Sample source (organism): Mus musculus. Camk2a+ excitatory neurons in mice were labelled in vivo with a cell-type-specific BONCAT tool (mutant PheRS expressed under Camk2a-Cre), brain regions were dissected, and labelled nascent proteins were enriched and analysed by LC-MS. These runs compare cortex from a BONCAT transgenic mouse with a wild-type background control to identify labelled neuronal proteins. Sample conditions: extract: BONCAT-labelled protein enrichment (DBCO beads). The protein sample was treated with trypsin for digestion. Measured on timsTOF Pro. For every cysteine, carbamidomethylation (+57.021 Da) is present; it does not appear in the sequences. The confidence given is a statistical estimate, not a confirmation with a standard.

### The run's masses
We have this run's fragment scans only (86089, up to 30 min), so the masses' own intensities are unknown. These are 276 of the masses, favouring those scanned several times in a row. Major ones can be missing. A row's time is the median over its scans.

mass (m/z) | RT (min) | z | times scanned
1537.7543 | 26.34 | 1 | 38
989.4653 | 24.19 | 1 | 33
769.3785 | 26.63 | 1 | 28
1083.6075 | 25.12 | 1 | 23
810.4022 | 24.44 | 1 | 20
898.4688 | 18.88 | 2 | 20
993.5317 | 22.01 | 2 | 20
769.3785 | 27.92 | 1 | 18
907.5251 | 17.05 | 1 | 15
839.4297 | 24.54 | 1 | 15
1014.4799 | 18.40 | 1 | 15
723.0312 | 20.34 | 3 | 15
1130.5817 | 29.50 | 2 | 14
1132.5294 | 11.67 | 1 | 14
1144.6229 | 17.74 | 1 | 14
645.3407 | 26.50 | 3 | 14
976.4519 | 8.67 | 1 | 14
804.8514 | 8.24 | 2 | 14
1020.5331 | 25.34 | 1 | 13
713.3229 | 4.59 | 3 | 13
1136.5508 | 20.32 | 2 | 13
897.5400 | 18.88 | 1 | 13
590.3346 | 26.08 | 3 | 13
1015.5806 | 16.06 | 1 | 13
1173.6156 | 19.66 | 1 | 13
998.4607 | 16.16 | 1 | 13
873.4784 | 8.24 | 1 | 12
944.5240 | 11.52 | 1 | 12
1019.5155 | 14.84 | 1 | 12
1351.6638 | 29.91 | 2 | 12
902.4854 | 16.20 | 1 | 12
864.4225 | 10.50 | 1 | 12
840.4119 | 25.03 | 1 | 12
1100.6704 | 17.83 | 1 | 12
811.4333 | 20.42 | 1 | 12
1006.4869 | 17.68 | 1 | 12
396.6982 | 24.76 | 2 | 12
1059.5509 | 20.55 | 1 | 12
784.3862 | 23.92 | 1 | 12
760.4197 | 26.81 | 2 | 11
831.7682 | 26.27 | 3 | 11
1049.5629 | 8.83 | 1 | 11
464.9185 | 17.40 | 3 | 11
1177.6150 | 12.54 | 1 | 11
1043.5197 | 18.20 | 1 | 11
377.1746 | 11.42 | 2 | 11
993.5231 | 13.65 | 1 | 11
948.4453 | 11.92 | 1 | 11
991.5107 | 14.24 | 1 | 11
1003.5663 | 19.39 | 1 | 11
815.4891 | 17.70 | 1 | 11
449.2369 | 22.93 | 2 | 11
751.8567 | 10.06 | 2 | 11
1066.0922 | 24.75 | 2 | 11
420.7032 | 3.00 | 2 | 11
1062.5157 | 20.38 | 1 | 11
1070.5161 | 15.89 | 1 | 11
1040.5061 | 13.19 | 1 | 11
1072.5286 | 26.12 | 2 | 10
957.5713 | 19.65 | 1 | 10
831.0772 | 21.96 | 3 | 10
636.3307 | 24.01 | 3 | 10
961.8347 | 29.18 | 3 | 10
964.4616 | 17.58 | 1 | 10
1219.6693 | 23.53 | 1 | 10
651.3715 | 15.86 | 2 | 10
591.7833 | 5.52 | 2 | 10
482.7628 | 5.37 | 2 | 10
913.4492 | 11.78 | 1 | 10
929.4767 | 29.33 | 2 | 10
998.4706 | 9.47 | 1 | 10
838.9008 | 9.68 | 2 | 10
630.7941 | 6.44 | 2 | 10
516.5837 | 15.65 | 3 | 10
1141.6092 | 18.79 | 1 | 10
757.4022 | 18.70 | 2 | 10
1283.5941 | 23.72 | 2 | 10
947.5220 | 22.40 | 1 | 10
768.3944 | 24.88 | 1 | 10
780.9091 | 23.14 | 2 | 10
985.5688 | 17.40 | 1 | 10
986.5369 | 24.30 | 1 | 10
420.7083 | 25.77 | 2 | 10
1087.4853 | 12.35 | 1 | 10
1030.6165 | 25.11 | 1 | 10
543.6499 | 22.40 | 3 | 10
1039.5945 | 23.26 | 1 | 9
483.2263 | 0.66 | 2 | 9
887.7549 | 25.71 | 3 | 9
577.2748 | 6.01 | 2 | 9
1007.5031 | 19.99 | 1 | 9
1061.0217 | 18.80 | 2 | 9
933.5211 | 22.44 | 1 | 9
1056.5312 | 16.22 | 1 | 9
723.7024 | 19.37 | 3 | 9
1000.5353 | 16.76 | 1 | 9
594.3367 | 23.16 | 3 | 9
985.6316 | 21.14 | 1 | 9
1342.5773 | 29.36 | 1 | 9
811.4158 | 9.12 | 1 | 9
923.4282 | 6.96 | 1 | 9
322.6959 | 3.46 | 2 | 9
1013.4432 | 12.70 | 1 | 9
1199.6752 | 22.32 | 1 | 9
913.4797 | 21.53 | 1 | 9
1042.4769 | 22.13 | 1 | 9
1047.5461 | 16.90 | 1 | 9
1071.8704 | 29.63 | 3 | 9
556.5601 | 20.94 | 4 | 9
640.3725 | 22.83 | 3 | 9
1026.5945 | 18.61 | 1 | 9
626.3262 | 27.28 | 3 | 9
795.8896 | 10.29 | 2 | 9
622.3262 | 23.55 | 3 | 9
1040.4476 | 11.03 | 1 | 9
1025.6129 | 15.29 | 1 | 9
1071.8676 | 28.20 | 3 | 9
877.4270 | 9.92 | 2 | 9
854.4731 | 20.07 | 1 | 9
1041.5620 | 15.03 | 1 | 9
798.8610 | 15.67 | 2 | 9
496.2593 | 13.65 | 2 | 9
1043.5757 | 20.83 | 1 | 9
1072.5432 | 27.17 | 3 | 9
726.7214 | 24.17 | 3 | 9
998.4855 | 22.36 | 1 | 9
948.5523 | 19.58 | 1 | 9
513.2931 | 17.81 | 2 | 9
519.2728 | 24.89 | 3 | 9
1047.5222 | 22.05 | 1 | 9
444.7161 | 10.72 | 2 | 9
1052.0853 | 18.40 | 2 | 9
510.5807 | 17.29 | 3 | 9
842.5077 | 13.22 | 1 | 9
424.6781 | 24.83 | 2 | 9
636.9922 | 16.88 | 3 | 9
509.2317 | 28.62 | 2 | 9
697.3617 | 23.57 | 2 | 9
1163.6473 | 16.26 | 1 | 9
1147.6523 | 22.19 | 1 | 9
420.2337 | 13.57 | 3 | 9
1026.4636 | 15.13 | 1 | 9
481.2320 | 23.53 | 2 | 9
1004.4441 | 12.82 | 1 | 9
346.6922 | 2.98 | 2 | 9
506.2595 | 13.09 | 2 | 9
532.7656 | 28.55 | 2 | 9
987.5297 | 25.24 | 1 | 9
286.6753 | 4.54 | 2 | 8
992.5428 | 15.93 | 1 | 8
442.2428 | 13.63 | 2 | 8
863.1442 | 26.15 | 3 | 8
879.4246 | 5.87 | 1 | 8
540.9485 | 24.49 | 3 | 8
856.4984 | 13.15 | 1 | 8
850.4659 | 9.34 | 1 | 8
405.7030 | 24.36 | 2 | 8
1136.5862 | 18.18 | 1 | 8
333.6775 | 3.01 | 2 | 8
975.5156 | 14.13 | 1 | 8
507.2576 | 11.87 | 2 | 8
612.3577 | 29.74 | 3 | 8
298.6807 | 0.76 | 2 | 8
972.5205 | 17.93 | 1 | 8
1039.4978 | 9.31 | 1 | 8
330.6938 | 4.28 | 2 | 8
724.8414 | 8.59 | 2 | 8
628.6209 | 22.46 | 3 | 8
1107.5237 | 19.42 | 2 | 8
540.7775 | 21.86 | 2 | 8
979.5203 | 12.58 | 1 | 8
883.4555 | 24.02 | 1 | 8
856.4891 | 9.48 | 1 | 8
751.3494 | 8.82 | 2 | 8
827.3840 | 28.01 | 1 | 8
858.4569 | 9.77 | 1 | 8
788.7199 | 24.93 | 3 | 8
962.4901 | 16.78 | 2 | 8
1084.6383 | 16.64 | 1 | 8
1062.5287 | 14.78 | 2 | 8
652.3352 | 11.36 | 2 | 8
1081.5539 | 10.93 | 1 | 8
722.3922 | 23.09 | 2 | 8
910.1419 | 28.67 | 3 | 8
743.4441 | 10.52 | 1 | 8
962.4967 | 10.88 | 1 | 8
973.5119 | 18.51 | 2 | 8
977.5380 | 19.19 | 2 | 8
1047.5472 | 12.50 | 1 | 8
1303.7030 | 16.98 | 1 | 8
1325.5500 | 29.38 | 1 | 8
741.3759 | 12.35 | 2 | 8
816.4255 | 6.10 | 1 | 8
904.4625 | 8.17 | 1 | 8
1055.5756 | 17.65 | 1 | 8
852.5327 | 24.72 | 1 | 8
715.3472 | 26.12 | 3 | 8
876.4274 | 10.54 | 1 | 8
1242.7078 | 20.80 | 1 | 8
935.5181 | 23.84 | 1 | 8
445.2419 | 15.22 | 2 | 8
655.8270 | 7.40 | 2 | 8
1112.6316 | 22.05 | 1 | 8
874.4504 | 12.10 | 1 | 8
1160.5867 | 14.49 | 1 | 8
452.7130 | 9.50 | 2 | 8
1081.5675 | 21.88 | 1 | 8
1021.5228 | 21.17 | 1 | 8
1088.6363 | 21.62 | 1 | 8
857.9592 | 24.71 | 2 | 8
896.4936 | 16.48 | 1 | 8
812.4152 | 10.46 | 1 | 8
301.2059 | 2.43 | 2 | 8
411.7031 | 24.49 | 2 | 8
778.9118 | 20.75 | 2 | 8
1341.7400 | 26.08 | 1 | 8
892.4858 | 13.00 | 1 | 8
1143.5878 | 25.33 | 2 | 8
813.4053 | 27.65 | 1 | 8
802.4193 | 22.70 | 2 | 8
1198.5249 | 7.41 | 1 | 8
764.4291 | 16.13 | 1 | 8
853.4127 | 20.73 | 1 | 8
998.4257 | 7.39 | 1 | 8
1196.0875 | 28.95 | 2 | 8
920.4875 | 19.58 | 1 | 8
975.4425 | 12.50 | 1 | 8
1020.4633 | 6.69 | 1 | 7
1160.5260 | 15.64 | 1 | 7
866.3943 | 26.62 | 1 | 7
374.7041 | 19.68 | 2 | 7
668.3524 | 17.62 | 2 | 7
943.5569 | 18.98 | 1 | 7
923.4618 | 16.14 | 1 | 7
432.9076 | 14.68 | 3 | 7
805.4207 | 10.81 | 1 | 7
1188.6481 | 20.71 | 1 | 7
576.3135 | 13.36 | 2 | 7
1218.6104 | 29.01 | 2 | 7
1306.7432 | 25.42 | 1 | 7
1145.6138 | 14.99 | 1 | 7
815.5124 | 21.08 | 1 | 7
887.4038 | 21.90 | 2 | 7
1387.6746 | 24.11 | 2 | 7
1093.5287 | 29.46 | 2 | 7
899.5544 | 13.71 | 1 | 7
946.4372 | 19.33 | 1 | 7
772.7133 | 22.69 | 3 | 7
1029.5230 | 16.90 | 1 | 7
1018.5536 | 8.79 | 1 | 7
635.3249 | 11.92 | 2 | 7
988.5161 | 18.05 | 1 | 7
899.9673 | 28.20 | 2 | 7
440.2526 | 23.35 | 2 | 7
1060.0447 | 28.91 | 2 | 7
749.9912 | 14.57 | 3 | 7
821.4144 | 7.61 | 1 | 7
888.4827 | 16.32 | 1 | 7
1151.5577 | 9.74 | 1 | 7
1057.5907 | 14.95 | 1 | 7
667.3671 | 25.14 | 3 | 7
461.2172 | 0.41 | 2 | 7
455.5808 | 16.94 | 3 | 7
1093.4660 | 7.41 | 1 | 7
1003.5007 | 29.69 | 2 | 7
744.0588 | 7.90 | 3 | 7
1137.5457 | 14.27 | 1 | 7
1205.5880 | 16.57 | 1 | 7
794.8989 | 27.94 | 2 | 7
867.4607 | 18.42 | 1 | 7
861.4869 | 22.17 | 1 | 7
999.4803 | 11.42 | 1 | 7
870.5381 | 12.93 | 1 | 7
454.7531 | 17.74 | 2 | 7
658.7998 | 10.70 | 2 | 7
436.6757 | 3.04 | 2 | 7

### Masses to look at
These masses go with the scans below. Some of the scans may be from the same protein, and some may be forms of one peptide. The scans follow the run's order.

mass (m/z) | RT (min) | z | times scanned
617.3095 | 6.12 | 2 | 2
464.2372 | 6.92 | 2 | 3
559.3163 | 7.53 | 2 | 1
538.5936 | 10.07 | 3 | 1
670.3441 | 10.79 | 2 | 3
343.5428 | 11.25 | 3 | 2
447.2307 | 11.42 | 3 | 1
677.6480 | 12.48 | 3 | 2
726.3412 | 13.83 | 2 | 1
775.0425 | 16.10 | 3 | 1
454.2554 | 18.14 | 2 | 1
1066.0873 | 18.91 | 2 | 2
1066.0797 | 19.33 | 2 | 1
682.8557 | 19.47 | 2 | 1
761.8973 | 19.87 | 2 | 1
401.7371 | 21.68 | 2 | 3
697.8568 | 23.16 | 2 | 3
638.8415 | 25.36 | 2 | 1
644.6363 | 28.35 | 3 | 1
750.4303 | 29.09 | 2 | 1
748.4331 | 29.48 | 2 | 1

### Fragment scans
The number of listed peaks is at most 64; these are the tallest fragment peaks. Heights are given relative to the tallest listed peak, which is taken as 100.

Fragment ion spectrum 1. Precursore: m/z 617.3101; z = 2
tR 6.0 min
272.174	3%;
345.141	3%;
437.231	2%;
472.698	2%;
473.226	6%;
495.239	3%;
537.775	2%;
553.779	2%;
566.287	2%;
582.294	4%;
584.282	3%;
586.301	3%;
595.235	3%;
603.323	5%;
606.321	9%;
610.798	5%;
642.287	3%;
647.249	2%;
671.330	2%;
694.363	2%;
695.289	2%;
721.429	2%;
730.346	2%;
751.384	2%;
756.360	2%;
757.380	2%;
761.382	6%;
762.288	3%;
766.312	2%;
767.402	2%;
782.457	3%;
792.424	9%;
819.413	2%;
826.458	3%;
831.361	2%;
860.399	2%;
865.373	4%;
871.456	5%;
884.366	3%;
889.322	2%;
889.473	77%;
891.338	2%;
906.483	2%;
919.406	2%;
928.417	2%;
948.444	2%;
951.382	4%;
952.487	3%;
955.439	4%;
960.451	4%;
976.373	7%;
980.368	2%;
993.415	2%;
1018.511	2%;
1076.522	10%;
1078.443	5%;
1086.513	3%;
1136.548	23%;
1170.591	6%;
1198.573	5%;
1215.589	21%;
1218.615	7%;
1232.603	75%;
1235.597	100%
Proposed sequence: ASGEPSVESSRK (confidence 90%)
Assigned peaks:
345.141 → b4
606.321 → y5
792.424 → y7
871.456 → y8-H2O
889.473 → y8
1018.511 → y9

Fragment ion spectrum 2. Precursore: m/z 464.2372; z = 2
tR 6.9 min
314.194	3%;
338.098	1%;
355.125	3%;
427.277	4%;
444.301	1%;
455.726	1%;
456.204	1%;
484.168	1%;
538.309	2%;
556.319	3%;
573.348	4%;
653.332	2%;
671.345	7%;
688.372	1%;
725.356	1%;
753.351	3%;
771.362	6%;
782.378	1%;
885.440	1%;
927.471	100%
Proposed sequence: [Gln->pyro-Glu]-QQDEIRR (confidence 99%)
Assigned peaks:
314.194 → y2-NH3
338.098 → b3-NH3
355.125 → b3
427.277 → y3-NH3
444.301 → y3
455.726 → precursor-NH3++
484.168 → b4
556.319 → y4-NH3
573.348 → y4
671.345 → y5-NH3
688.372 → y5
725.356 → a6
753.351 → b6

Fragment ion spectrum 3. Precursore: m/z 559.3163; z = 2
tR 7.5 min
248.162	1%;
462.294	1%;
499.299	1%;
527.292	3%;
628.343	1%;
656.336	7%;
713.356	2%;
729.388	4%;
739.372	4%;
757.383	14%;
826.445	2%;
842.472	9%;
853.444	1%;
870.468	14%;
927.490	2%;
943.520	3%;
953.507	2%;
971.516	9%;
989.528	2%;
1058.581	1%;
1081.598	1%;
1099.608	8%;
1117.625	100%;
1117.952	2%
Proposed sequence: RLQEETLTK (confidence 99%)
Assigned peaks:
248.162 → y2
462.294 → y4
499.299 → a4
527.292 → b4
628.343 → a5
656.336 → b5
729.388 → a6
739.372 → b6-H2O
757.383 → b6
842.472 → a7
853.444 → b7-NH3
870.468 → b7
943.520 → a8
953.507 → b8-H2O
971.516 → b8
1117.625 → precursor

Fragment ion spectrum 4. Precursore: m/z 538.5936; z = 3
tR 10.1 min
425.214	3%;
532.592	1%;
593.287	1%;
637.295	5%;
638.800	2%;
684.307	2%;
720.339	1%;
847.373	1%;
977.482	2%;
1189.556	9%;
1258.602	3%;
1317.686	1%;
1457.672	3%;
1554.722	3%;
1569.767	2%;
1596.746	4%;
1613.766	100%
Proposed sequence: RGTDRDYIPDSYR (confidence 90%)
Assigned peaks:
425.214 → y3
532.592 → precursor-H2O+++
637.295 → y5
638.800 → b11++
684.307 → b6-NH3
720.339 → b12++
847.373 → b7-NH3
977.482 → b8
1189.556 → b10
1457.672 → y12
1613.766 → precursor

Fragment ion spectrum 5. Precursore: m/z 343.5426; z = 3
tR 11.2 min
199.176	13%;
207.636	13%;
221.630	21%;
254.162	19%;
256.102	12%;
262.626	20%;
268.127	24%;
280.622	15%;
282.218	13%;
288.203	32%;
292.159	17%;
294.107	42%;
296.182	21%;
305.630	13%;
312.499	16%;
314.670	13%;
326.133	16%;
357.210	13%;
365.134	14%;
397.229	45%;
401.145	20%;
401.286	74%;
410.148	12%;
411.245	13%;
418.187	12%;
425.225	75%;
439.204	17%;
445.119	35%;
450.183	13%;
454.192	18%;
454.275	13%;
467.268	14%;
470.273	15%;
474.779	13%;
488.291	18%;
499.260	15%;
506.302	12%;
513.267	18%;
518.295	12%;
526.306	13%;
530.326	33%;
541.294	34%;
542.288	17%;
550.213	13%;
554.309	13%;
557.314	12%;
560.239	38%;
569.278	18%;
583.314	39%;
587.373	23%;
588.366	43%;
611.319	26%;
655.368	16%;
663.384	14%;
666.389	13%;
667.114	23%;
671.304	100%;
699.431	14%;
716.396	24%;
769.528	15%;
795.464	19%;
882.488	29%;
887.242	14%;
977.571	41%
Proposed sequence: RREWLLR (confidence 95%)
Assigned peaks:
221.630 → b3++
288.203 → y2
296.182 → b2-NH3
314.670 → b4++
401.286 → y3
425.225 → b3-NH3
587.373 → y4

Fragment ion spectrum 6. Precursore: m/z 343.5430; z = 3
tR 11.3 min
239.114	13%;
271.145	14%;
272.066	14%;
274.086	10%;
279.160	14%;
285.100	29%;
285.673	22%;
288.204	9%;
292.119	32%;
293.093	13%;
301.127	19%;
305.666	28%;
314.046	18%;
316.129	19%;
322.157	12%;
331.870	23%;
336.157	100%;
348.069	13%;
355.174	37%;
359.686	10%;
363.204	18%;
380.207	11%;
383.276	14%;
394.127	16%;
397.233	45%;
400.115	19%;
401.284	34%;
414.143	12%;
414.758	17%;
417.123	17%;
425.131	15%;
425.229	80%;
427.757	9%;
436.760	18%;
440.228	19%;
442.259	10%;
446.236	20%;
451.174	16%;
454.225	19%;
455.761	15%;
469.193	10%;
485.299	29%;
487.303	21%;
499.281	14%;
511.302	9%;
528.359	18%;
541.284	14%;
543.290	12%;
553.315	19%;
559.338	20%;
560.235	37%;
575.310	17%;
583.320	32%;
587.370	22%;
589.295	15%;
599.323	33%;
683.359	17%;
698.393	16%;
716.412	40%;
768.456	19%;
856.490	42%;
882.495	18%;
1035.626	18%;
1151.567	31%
The same precursor as scan 5 and at about the same time. Shared peaks include scan 5's y2, y3 and y4.
Proposed sequence: RREWLLR (confidence 99%)
Assigned peaks:
285.673 → y4-NH3++
288.204 → y2
305.666 → b4-H2O++
383.276 → y3-H2O
401.284 → y3
425.229 → b3-NH3
427.757 → b6++
436.760 → y6++
442.259 → b3
587.370 → y4
698.393 → y5-H2O
716.412 → y5

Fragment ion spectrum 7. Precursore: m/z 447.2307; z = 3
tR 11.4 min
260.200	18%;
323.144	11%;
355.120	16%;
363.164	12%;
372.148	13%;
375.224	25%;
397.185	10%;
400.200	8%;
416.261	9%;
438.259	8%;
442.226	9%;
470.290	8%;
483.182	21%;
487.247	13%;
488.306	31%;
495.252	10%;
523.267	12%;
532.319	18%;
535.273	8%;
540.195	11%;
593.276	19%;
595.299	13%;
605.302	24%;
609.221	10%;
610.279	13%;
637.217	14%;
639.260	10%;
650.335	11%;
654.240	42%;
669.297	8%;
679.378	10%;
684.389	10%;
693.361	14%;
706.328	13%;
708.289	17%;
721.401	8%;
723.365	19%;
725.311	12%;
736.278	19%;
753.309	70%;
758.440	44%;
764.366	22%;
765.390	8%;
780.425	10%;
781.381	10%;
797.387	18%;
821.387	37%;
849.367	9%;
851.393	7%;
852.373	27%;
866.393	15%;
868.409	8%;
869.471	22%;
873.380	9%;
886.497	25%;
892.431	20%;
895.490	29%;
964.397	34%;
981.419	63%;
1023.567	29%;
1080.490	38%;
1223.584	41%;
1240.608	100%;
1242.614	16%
Proposed sequence: VCGHQGNVLDIK (confidence 99%)
Assigned peaks:
260.200 → y2
323.144 → int GHQ
355.120 → int CGH
375.224 → y3
442.226 → int NVLD
488.306 → y4
639.260 → b6
684.389 → y6-NH3
725.311 → a7
736.278 → b7-NH3
753.309 → b7
758.440 → y7
852.373 → b8
869.471 → y8-NH3
886.497 → y8
1023.567 → y9
1080.490 → b10
1223.584 → y11-NH3
1240.608 → y11

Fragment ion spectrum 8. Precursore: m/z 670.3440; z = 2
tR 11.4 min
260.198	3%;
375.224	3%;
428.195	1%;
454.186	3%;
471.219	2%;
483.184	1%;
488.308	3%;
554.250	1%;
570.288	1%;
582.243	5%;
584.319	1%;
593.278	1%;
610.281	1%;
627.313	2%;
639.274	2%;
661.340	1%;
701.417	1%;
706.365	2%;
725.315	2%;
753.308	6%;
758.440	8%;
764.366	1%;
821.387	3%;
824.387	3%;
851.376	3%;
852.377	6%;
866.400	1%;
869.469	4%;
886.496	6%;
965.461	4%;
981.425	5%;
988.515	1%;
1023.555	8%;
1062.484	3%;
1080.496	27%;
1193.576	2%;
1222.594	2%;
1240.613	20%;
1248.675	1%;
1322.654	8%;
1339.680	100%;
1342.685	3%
The same neutral mass as scan 7, at another charge and at about the same time. Recurring here: that scan's b10, y2, y3, y4, y7, y8, y9 and y11.
Proposed sequence: VCGHQGNVLDIK (confidence 99%)
Assigned peaks:
260.198 → y2
375.224 → y3
454.186 → b4
488.308 → y4
554.250 → a5
582.243 → b5
639.274 → b6
661.340 → precursor-H2O++
701.417 → y6
725.315 → a7
753.308 → b7
758.440 → y7
824.387 → a8
852.377 → b8
869.469 → y8-NH3
886.496 → y8
965.461 → b9
1023.555 → y9
1062.484 → b10-H2O
1080.496 → b10
1193.576 → b11
1222.594 → y11-H2O
1240.613 → y11
1339.680 → precursor

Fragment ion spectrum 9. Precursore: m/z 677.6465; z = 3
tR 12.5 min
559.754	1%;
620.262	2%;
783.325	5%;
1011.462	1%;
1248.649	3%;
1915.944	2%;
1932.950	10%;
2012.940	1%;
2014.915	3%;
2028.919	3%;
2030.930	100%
Proposed sequence: RAS[Phospho]GKEALQNIYDQSDR (confidence 45%)
Assigned peaks:
559.754 → b10-NH3++
620.262 → y5
783.325 → y6
2030.930 → precursor

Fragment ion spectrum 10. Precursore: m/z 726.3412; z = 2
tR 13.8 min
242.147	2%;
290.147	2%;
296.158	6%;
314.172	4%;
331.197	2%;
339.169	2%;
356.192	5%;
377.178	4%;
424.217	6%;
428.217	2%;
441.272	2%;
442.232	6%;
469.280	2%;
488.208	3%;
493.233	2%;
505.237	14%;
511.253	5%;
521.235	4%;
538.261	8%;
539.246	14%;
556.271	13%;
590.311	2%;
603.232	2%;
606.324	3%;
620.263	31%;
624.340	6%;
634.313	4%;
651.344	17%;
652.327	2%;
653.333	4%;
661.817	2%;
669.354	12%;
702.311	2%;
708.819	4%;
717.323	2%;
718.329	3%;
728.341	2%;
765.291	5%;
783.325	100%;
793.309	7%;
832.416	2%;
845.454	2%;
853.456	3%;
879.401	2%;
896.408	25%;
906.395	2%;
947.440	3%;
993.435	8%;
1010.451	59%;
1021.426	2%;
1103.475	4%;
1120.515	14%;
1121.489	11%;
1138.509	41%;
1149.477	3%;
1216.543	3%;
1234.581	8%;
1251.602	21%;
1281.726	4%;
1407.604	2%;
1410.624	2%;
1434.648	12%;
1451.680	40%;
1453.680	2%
Proposed sequence: EALQNIYDQSDR (confidence 99%)
Assigned peaks:
242.147 → int LQ
290.147 → y2
296.158 → b3-H2O
314.172 → b3
356.192 → int LQN
377.178 → y3
424.217 → b4-H2O
442.232 → b4
488.208 → y4-NH3
505.237 → y4
538.261 → b5-H2O
539.246 → b5-NH3
556.271 → b5
603.232 → y5-NH3
620.263 → y5
651.344 → b6-H2O
652.327 → b6-NH3
661.817 → y11++
669.354 → b6
717.323 → precursor-H2O++
783.325 → y6
832.416 → b7
896.408 → y7
947.440 → b8
993.435 → y8-NH3
1010.451 → y8
1120.515 → y9-H2O
1121.489 → y9-NH3
1138.509 → y9
1234.581 → y10-NH3
1251.602 → y10
1451.680 → precursor

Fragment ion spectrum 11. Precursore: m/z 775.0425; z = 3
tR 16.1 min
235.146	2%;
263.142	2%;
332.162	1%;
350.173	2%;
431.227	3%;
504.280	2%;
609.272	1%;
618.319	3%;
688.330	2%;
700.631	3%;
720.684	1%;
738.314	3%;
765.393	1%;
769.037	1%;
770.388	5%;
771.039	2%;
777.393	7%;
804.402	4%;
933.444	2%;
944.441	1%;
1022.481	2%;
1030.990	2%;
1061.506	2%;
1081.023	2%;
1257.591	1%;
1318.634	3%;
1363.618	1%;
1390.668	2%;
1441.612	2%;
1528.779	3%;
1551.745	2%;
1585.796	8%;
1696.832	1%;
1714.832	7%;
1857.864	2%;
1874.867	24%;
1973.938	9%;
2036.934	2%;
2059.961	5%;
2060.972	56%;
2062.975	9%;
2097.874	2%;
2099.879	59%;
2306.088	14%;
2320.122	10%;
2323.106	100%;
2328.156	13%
Proposed sequence: YVSVCEGPLKEQEWNTANAK (confidence 99%)
Assigned peaks:
235.146 → a2
263.142 → b2
332.162 → b3-H2O
350.173 → b3
431.227 → b4-H2O
504.280 → y5
609.272 → b5
618.319 → y6
720.684 → y19+++
738.314 → b6
769.037 → precursor-H2O+++
804.402 → y7
933.444 → y8
1022.481 → y18-NH3++
1030.990 → y18++
1061.506 → y9
1318.634 → y11
1390.668 → b12
1528.779 → y13
1585.796 → y14
1696.832 → y15-H2O
1714.832 → y15
1857.864 → y16-NH3
1874.867 → y16
1973.938 → y17
2060.972 → y18
2323.106 → precursor

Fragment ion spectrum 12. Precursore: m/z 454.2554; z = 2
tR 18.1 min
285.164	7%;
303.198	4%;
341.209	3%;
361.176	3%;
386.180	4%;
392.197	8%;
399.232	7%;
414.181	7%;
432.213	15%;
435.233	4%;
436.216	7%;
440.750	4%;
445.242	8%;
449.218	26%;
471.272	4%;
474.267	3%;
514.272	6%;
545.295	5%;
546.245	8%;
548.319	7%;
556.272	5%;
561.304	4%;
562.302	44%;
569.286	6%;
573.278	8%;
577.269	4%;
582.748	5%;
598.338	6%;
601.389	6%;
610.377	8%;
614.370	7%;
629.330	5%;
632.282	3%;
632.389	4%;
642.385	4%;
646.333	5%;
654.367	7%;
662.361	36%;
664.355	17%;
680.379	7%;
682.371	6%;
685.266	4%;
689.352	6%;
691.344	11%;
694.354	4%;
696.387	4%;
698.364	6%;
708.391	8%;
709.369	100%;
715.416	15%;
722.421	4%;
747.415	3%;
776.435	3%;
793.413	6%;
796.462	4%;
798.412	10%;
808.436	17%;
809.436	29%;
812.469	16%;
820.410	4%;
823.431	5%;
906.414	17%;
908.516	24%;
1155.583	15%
Proposed sequence: VVFLGNMK (confidence 99%)
Assigned peaks:
392.197 → y3
449.218 → y4
562.302 → y5
709.369 → y6
808.436 → y7
Apparently also in the isolation window: VFNLYPR, charge 2, m/z 454.75; its peaks: y3 435.233, y4 548.319, y5 662.361, y6 809.436

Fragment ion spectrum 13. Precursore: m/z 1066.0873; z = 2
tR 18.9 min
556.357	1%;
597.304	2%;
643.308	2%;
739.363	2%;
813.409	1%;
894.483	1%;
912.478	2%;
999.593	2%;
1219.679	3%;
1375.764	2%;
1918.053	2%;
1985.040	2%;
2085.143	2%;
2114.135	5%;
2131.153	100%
Proposed sequence: [Formyl]-VNNSSLIGVGYTQTLRPGVK (confidence 20%); alternatively VNNSS[Formyl]LIGVGYTQTLRPGVK (confidence 10%); alternatively VNNS[Formyl]SLIGVGYTQTLRPGVK (confidence 10%)
The fragments leave the site open.
Assigned peaks under the best match:
556.357 → y5
643.308 → b6
739.363 → b7-NH3
813.409 → b8
912.478 → b9
999.593 → y9
1219.679 → y11
1375.764 → y13
1985.040 → b19
2131.153 → precursor

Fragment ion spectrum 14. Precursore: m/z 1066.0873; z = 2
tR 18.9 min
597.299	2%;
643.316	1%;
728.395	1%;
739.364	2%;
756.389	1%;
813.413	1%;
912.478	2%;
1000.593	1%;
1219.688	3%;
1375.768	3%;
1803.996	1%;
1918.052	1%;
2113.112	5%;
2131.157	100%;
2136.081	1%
Proposed sequence: VNNS[Formyl]SLIGVGYTQTLRPGVK (confidence 15%); alternatively VNNSS[Formyl]LIGVGYTQTLRPGVK (confidence 15%)
The fragments leave the site open.
Assigned peaks under the best match:
643.316 → b6
728.395 → a7
739.364 → b7-NH3
756.389 → b7
813.413 → b8
912.478 → b9
1219.688 → y11
1375.768 → y13
1803.996 → y17
1918.052 → y18
2131.157 → precursor

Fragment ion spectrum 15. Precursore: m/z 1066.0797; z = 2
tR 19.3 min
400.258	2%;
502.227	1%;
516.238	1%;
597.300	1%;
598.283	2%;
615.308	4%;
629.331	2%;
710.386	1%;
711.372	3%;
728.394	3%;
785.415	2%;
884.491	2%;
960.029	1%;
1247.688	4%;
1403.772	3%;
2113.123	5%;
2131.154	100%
Proposed sequence: VNNSSLIGVGYTQT[Formyl]LRPGVK (confidence 20%); alternatively VNNSSLIGVGYT[Formyl]QTLRPGVK (confidence 20%)
The fragments leave the site open.
Assigned peaks under the best match:
400.258 → y4
502.227 → b5
597.300 → b6-H2O
598.283 → b6-NH3
615.308 → b6
710.386 → b7-H2O
711.372 → b7-NH3
728.394 → b7
785.415 → b8
884.491 → b9
1247.688 → y11
1403.772 → y13
2131.154 → precursor

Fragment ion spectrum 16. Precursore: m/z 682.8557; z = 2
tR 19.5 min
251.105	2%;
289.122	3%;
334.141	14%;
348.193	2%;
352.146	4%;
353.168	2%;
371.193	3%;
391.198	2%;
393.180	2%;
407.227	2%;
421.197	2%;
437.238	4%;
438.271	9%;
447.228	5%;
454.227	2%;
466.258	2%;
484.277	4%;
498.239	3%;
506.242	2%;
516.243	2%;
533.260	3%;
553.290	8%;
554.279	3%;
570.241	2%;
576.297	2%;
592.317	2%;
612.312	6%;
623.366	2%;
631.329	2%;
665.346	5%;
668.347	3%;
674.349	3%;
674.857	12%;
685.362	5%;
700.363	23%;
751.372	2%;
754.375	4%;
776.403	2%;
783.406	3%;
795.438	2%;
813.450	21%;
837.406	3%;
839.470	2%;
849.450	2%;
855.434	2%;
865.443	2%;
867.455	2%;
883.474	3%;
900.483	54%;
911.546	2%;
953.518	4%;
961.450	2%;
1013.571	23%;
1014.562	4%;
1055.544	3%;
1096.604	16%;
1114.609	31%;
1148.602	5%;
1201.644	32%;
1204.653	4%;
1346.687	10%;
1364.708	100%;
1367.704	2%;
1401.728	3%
Proposed sequence: YSTLSLFDKYK (confidence 99%)
Assigned peaks:
251.105 → b2
334.141 → b3-H2O
348.193 → int SLF
352.146 → b3
391.198 → int FDK
407.227 → y6++
438.271 → y3
447.228 → b4-H2O
553.290 → y4
592.317 → y10-H2O++
665.346 → b6
674.349 → precursor-NH3++
700.363 → y5
795.438 → y6-H2O
813.450 → y6
900.483 → y7
1013.571 → y8
1055.544 → b9
1096.604 → y9-H2O
1114.609 → y9
1201.644 → y10
1364.708 → precursor

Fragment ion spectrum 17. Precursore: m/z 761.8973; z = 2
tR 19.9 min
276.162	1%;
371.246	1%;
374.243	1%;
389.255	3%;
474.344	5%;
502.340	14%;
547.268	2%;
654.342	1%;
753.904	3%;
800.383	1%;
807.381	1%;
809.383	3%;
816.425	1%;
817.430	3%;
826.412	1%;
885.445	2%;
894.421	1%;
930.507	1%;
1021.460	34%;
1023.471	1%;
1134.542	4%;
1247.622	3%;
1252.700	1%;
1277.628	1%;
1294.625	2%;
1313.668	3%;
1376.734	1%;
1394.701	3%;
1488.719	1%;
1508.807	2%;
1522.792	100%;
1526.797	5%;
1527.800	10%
Proposed sequence: KFLIPDYNDEIR (confidence 90%)
Assigned peaks:
371.246 → b3-H2O
374.243 → int FLI
389.255 → b3
474.344 → a4
502.340 → b4
809.383 → y6
1021.460 → y8
1134.542 → y9
1247.622 → y10
1394.701 → y11
1522.792 → precursor

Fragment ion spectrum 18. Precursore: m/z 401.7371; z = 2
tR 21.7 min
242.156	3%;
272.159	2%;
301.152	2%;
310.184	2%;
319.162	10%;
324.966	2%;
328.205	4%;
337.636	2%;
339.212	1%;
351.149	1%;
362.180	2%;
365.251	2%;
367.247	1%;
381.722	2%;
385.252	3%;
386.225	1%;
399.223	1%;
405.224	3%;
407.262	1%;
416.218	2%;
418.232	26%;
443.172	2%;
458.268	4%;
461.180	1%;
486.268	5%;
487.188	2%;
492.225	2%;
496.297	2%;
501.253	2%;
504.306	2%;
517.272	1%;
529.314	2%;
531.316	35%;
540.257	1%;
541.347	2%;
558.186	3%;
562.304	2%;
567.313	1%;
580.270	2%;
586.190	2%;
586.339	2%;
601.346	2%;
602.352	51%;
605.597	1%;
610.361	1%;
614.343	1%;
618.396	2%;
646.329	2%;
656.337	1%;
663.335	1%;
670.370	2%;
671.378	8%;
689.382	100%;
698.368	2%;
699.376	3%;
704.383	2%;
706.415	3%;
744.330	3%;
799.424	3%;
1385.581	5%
Proposed sequence: LSALVDGK (confidence 50%); alternatively ISALVDGK (confidence 50%)
Mass alone cannot separate the I and L versions.
Assigned peaks under the best match:
272.159 → b3
301.152 → y3-H2O
319.162 → y3
385.252 → b4
399.223 → int ALVD
418.232 → y4
531.316 → y5
602.352 → y6
671.378 → y7-H2O
689.382 → y7

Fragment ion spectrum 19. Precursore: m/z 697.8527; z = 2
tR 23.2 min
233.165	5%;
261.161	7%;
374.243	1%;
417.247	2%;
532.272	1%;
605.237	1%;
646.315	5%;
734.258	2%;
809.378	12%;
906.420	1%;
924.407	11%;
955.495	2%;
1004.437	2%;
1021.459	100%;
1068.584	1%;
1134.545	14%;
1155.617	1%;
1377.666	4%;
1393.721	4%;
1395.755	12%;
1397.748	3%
Compared with scan 17, the neutral mass is about 128.09 Da lighter. Recurring here: that scan's y6, y8 and y9. Moved by the same mass: scan 17's b3 to 261.161 (b2 here), b4 to 374.243 (b3 here).
Proposed sequence: FLIPDYNDEIR (confidence 99%)
Assigned peaks:
233.165 → a2
261.161 → b2
374.243 → b3
417.247 → y3
532.272 → y4
646.315 → y5
734.258 → int PDYNDE
809.378 → y6
924.407 → y7
1004.437 → y8-NH3
1021.459 → y8
1134.545 → y9

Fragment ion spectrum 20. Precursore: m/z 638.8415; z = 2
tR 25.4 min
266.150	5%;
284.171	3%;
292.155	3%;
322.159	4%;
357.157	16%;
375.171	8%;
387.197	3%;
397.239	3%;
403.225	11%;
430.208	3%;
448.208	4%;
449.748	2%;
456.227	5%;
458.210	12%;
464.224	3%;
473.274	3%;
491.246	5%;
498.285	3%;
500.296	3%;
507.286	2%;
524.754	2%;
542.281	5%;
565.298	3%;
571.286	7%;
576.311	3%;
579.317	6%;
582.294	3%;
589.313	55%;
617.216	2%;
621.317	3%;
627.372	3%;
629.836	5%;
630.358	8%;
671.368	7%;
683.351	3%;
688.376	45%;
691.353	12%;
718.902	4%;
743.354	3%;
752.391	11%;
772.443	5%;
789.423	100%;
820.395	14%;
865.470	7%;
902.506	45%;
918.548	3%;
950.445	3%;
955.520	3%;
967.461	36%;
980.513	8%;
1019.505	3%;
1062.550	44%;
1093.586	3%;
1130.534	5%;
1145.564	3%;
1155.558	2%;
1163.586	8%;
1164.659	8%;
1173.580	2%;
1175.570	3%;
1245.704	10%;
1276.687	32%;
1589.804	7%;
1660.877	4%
Proposed sequence: LTCLTVWLDR (confidence 99%)
Assigned peaks:
357.157 → b3-H2O
375.171 → b3
403.225 → y3
571.286 → b5-H2O
582.294 → y9++
589.313 → b5
629.836 → precursor-H2O++
688.376 → b6
789.423 → y6
902.506 → y7
1062.550 → y8
1145.564 → y9-H2O
1163.586 → y9

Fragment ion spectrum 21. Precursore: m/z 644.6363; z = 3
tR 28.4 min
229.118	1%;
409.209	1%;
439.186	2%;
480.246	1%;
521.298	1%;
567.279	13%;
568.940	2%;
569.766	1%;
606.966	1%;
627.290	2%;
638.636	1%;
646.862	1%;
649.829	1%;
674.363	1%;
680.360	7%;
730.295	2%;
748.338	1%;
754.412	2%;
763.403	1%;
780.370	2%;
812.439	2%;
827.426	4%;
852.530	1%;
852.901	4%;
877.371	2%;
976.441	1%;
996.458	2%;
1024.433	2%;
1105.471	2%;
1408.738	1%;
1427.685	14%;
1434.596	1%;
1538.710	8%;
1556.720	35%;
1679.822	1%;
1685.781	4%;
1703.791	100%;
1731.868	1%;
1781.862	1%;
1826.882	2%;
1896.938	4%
Proposed sequence: DLFEERGEEFLSAFDK (confidence 99%)
Assigned peaks:
229.118 → b2
409.209 → y3
480.246 → y4
567.279 → y5
638.636 → precursor-H2O+++
649.829 → y11++
680.360 → y6
827.426 → y7
976.441 → b8
1105.471 → b9
1427.685 → y12
1538.710 → y13-H2O
1556.720 → y13
1685.781 → y14-H2O
1703.791 → y14

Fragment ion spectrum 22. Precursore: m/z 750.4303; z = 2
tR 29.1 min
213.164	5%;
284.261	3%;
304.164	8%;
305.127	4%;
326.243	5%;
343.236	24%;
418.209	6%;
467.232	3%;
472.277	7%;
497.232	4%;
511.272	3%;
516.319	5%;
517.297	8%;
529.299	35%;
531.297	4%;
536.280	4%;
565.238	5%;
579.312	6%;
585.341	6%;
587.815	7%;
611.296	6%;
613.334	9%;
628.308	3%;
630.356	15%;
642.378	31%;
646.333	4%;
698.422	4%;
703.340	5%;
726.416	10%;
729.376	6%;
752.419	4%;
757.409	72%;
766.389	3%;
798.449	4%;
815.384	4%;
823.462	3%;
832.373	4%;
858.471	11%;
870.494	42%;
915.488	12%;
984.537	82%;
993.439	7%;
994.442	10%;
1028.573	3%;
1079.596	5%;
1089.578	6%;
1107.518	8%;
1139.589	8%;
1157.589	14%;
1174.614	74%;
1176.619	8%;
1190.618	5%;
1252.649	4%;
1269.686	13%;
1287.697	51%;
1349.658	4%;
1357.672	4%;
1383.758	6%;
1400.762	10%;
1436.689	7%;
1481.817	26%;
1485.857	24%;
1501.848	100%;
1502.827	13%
Proposed sequence: VLIW[Trp->Kynurenin]NLDIGEPVK (confidence 90%)
Assigned peaks:
213.164 → b2
304.164 → int IW[Trp->Kynurenin]
305.127 → int W[Trp->Kynurenin]N
326.243 → b3
343.236 → y3
418.209 → int IW[Trp->Kynurenin]N
472.277 → y4
516.319 → b4
529.299 → y5
531.297 → int LIW[Trp->Kynurenin]N
587.815 → y10++
613.334 → b5-NH3
630.356 → b5
642.378 → y6
726.416 → b6-NH3
757.409 → y7
858.471 → b7
870.494 → y8
984.537 → y9
1028.573 → b9
1157.589 → y10-NH3
1174.614 → y10
1269.686 → y11-H2O
1287.697 → y11
1383.758 → y12-NH3
1400.762 → y12

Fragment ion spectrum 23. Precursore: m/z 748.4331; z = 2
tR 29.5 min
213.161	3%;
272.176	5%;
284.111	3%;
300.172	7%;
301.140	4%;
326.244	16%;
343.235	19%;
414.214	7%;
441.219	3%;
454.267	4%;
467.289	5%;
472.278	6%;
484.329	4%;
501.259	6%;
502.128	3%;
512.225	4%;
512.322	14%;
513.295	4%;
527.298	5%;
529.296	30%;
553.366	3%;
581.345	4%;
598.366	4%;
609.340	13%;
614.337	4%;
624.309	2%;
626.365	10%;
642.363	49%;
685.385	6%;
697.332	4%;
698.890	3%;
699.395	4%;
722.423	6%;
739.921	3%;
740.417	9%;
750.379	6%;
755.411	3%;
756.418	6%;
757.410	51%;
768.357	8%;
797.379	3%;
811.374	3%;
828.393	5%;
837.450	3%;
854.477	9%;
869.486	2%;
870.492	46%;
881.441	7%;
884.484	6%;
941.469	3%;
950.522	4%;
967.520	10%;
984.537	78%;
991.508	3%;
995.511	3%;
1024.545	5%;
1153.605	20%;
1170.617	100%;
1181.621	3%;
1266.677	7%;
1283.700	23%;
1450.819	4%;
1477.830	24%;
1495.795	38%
Against scan 22, this peptide measures about 3.99 Da lighter. Shared peaks include scan 22's b2, b3, y3, y4, y5, y7, y8 and y9. Shifted by that mass: scan 22's b4 to 512.322, b5 to 626.365, b7 to 854.477, y10 to 1170.617, y11 to 1283.700.
Proposed sequence: VLIWNLDIGEPVK (confidence 99%)
Assigned peaks:
213.161 → b2
272.176 → int IW-CO
300.172 → int IW
326.244 → b3
343.235 → y3
414.214 → int IWN
454.267 → y4-H2O
472.278 → y4
484.329 → a4
512.322 → b4
527.298 → int LIWN
529.296 → y5
609.340 → b5-NH3
626.365 → b5
642.363 → y11++
698.890 → y12++
699.395 → y12++ iso1
722.423 → b6-NH3
739.921 → precursor-NH3++
757.410 → y7
837.450 → b7-NH3
854.477 → b7
870.492 → y8
950.522 → b8-NH3
967.520 → y9-NH3
984.537 → y9
1170.617 → y10
1266.677 → y11-NH3
1283.700 → y11

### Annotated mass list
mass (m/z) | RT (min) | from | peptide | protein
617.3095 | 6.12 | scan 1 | ASGEPSVESSRK | Dpysl2
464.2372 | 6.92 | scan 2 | [Gln->pyro-Glu]-QQDEIRR | Coro2b
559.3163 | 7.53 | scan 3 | RLQEETLTK | Khdrbs3
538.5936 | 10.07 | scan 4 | RGTDRDYIPDSYR | Prrc2b
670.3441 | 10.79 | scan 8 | VCGHQGNVLDIK | Coro2b
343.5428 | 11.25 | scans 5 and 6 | RREWLLR | Rimoc1
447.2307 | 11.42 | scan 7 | VCGHQGNVLDIK | Coro2b
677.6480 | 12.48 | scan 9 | RAS[Phospho]GKEALQNIYDQSDR (only a guess) | Dpysl2, if the peptide is right
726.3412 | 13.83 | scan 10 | EALQNIYDQSDR | Dpysl2
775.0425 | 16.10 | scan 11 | YVSVCEGPLKEQEWNTANAK | Rimoc1
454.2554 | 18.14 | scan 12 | VVFLGNMK | Coro2b
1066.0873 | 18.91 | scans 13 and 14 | [Formyl]-VNNSSLIGVGYTQTLRPGVK (only a guess) | Vdac2, if the peptide is right
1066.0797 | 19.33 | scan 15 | VNNSSLIGVGYTQT[Formyl]LRPGVK (only a guess) | Vdac2, if the peptide is right
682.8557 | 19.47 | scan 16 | YSTLSLFDKYK | Prrc2b
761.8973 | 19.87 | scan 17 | KFLIPDYNDEIR | Khdrbs3
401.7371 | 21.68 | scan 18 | LSALVDGK (I or L uncertain) | Vdac2 (or a close relative)
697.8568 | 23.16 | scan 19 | FLIPDYNDEIR | Khdrbs3
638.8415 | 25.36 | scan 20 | LTCLTVWLDR | Pak1ip1
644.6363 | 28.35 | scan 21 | DLFEERGEEFLSAFDK | Prrc2b
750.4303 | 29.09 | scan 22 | VLIW[Trp->Kynurenin]NLDIGEPVK | Coro2b
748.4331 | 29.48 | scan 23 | VLIWNLDIGEPVK | Coro2b

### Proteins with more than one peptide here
- Scans 1 and 10: 2 peptides of Dihydropyrimidinase-related protein 2 (Dpysl2, A0AAQ4VMY7). These scans cover residues 85-96 and 106-117 of its 673 residues. Scan 9 may belong here too.
- Scans 2, 7, 8, 12, 22 and 23: 4 peptides of Coronin-2B (Coro2b, Q8BH44). These scans cover residues 83-94, 162-174, 228-235 and 445-451 of its 480 residues.
- Scans 3, 17 and 19: 3 peptides of KH domain-containing, RNA-binding, signal transduction-associated protein 3 (Khdrbs3, Q9R226). These scans cover residues 86-94 and 153-164 of its 346 residues.
- Scans 4, 16 and 21: 3 peptides of Proline-rich coiled-coil 2B (Prrc2b, F8WHT3). These scans cover residues 18-28, 812-827 and 1259-1271 of its 2230 residues.
- Scans 5, 6 and 11: 2 peptides of RAB7A-interacting MON1-CCZ1 complex subunit 1 (Rimoc1, Q8BR90). These scans cover residues 149-155 and 264-283 of its 294 residues.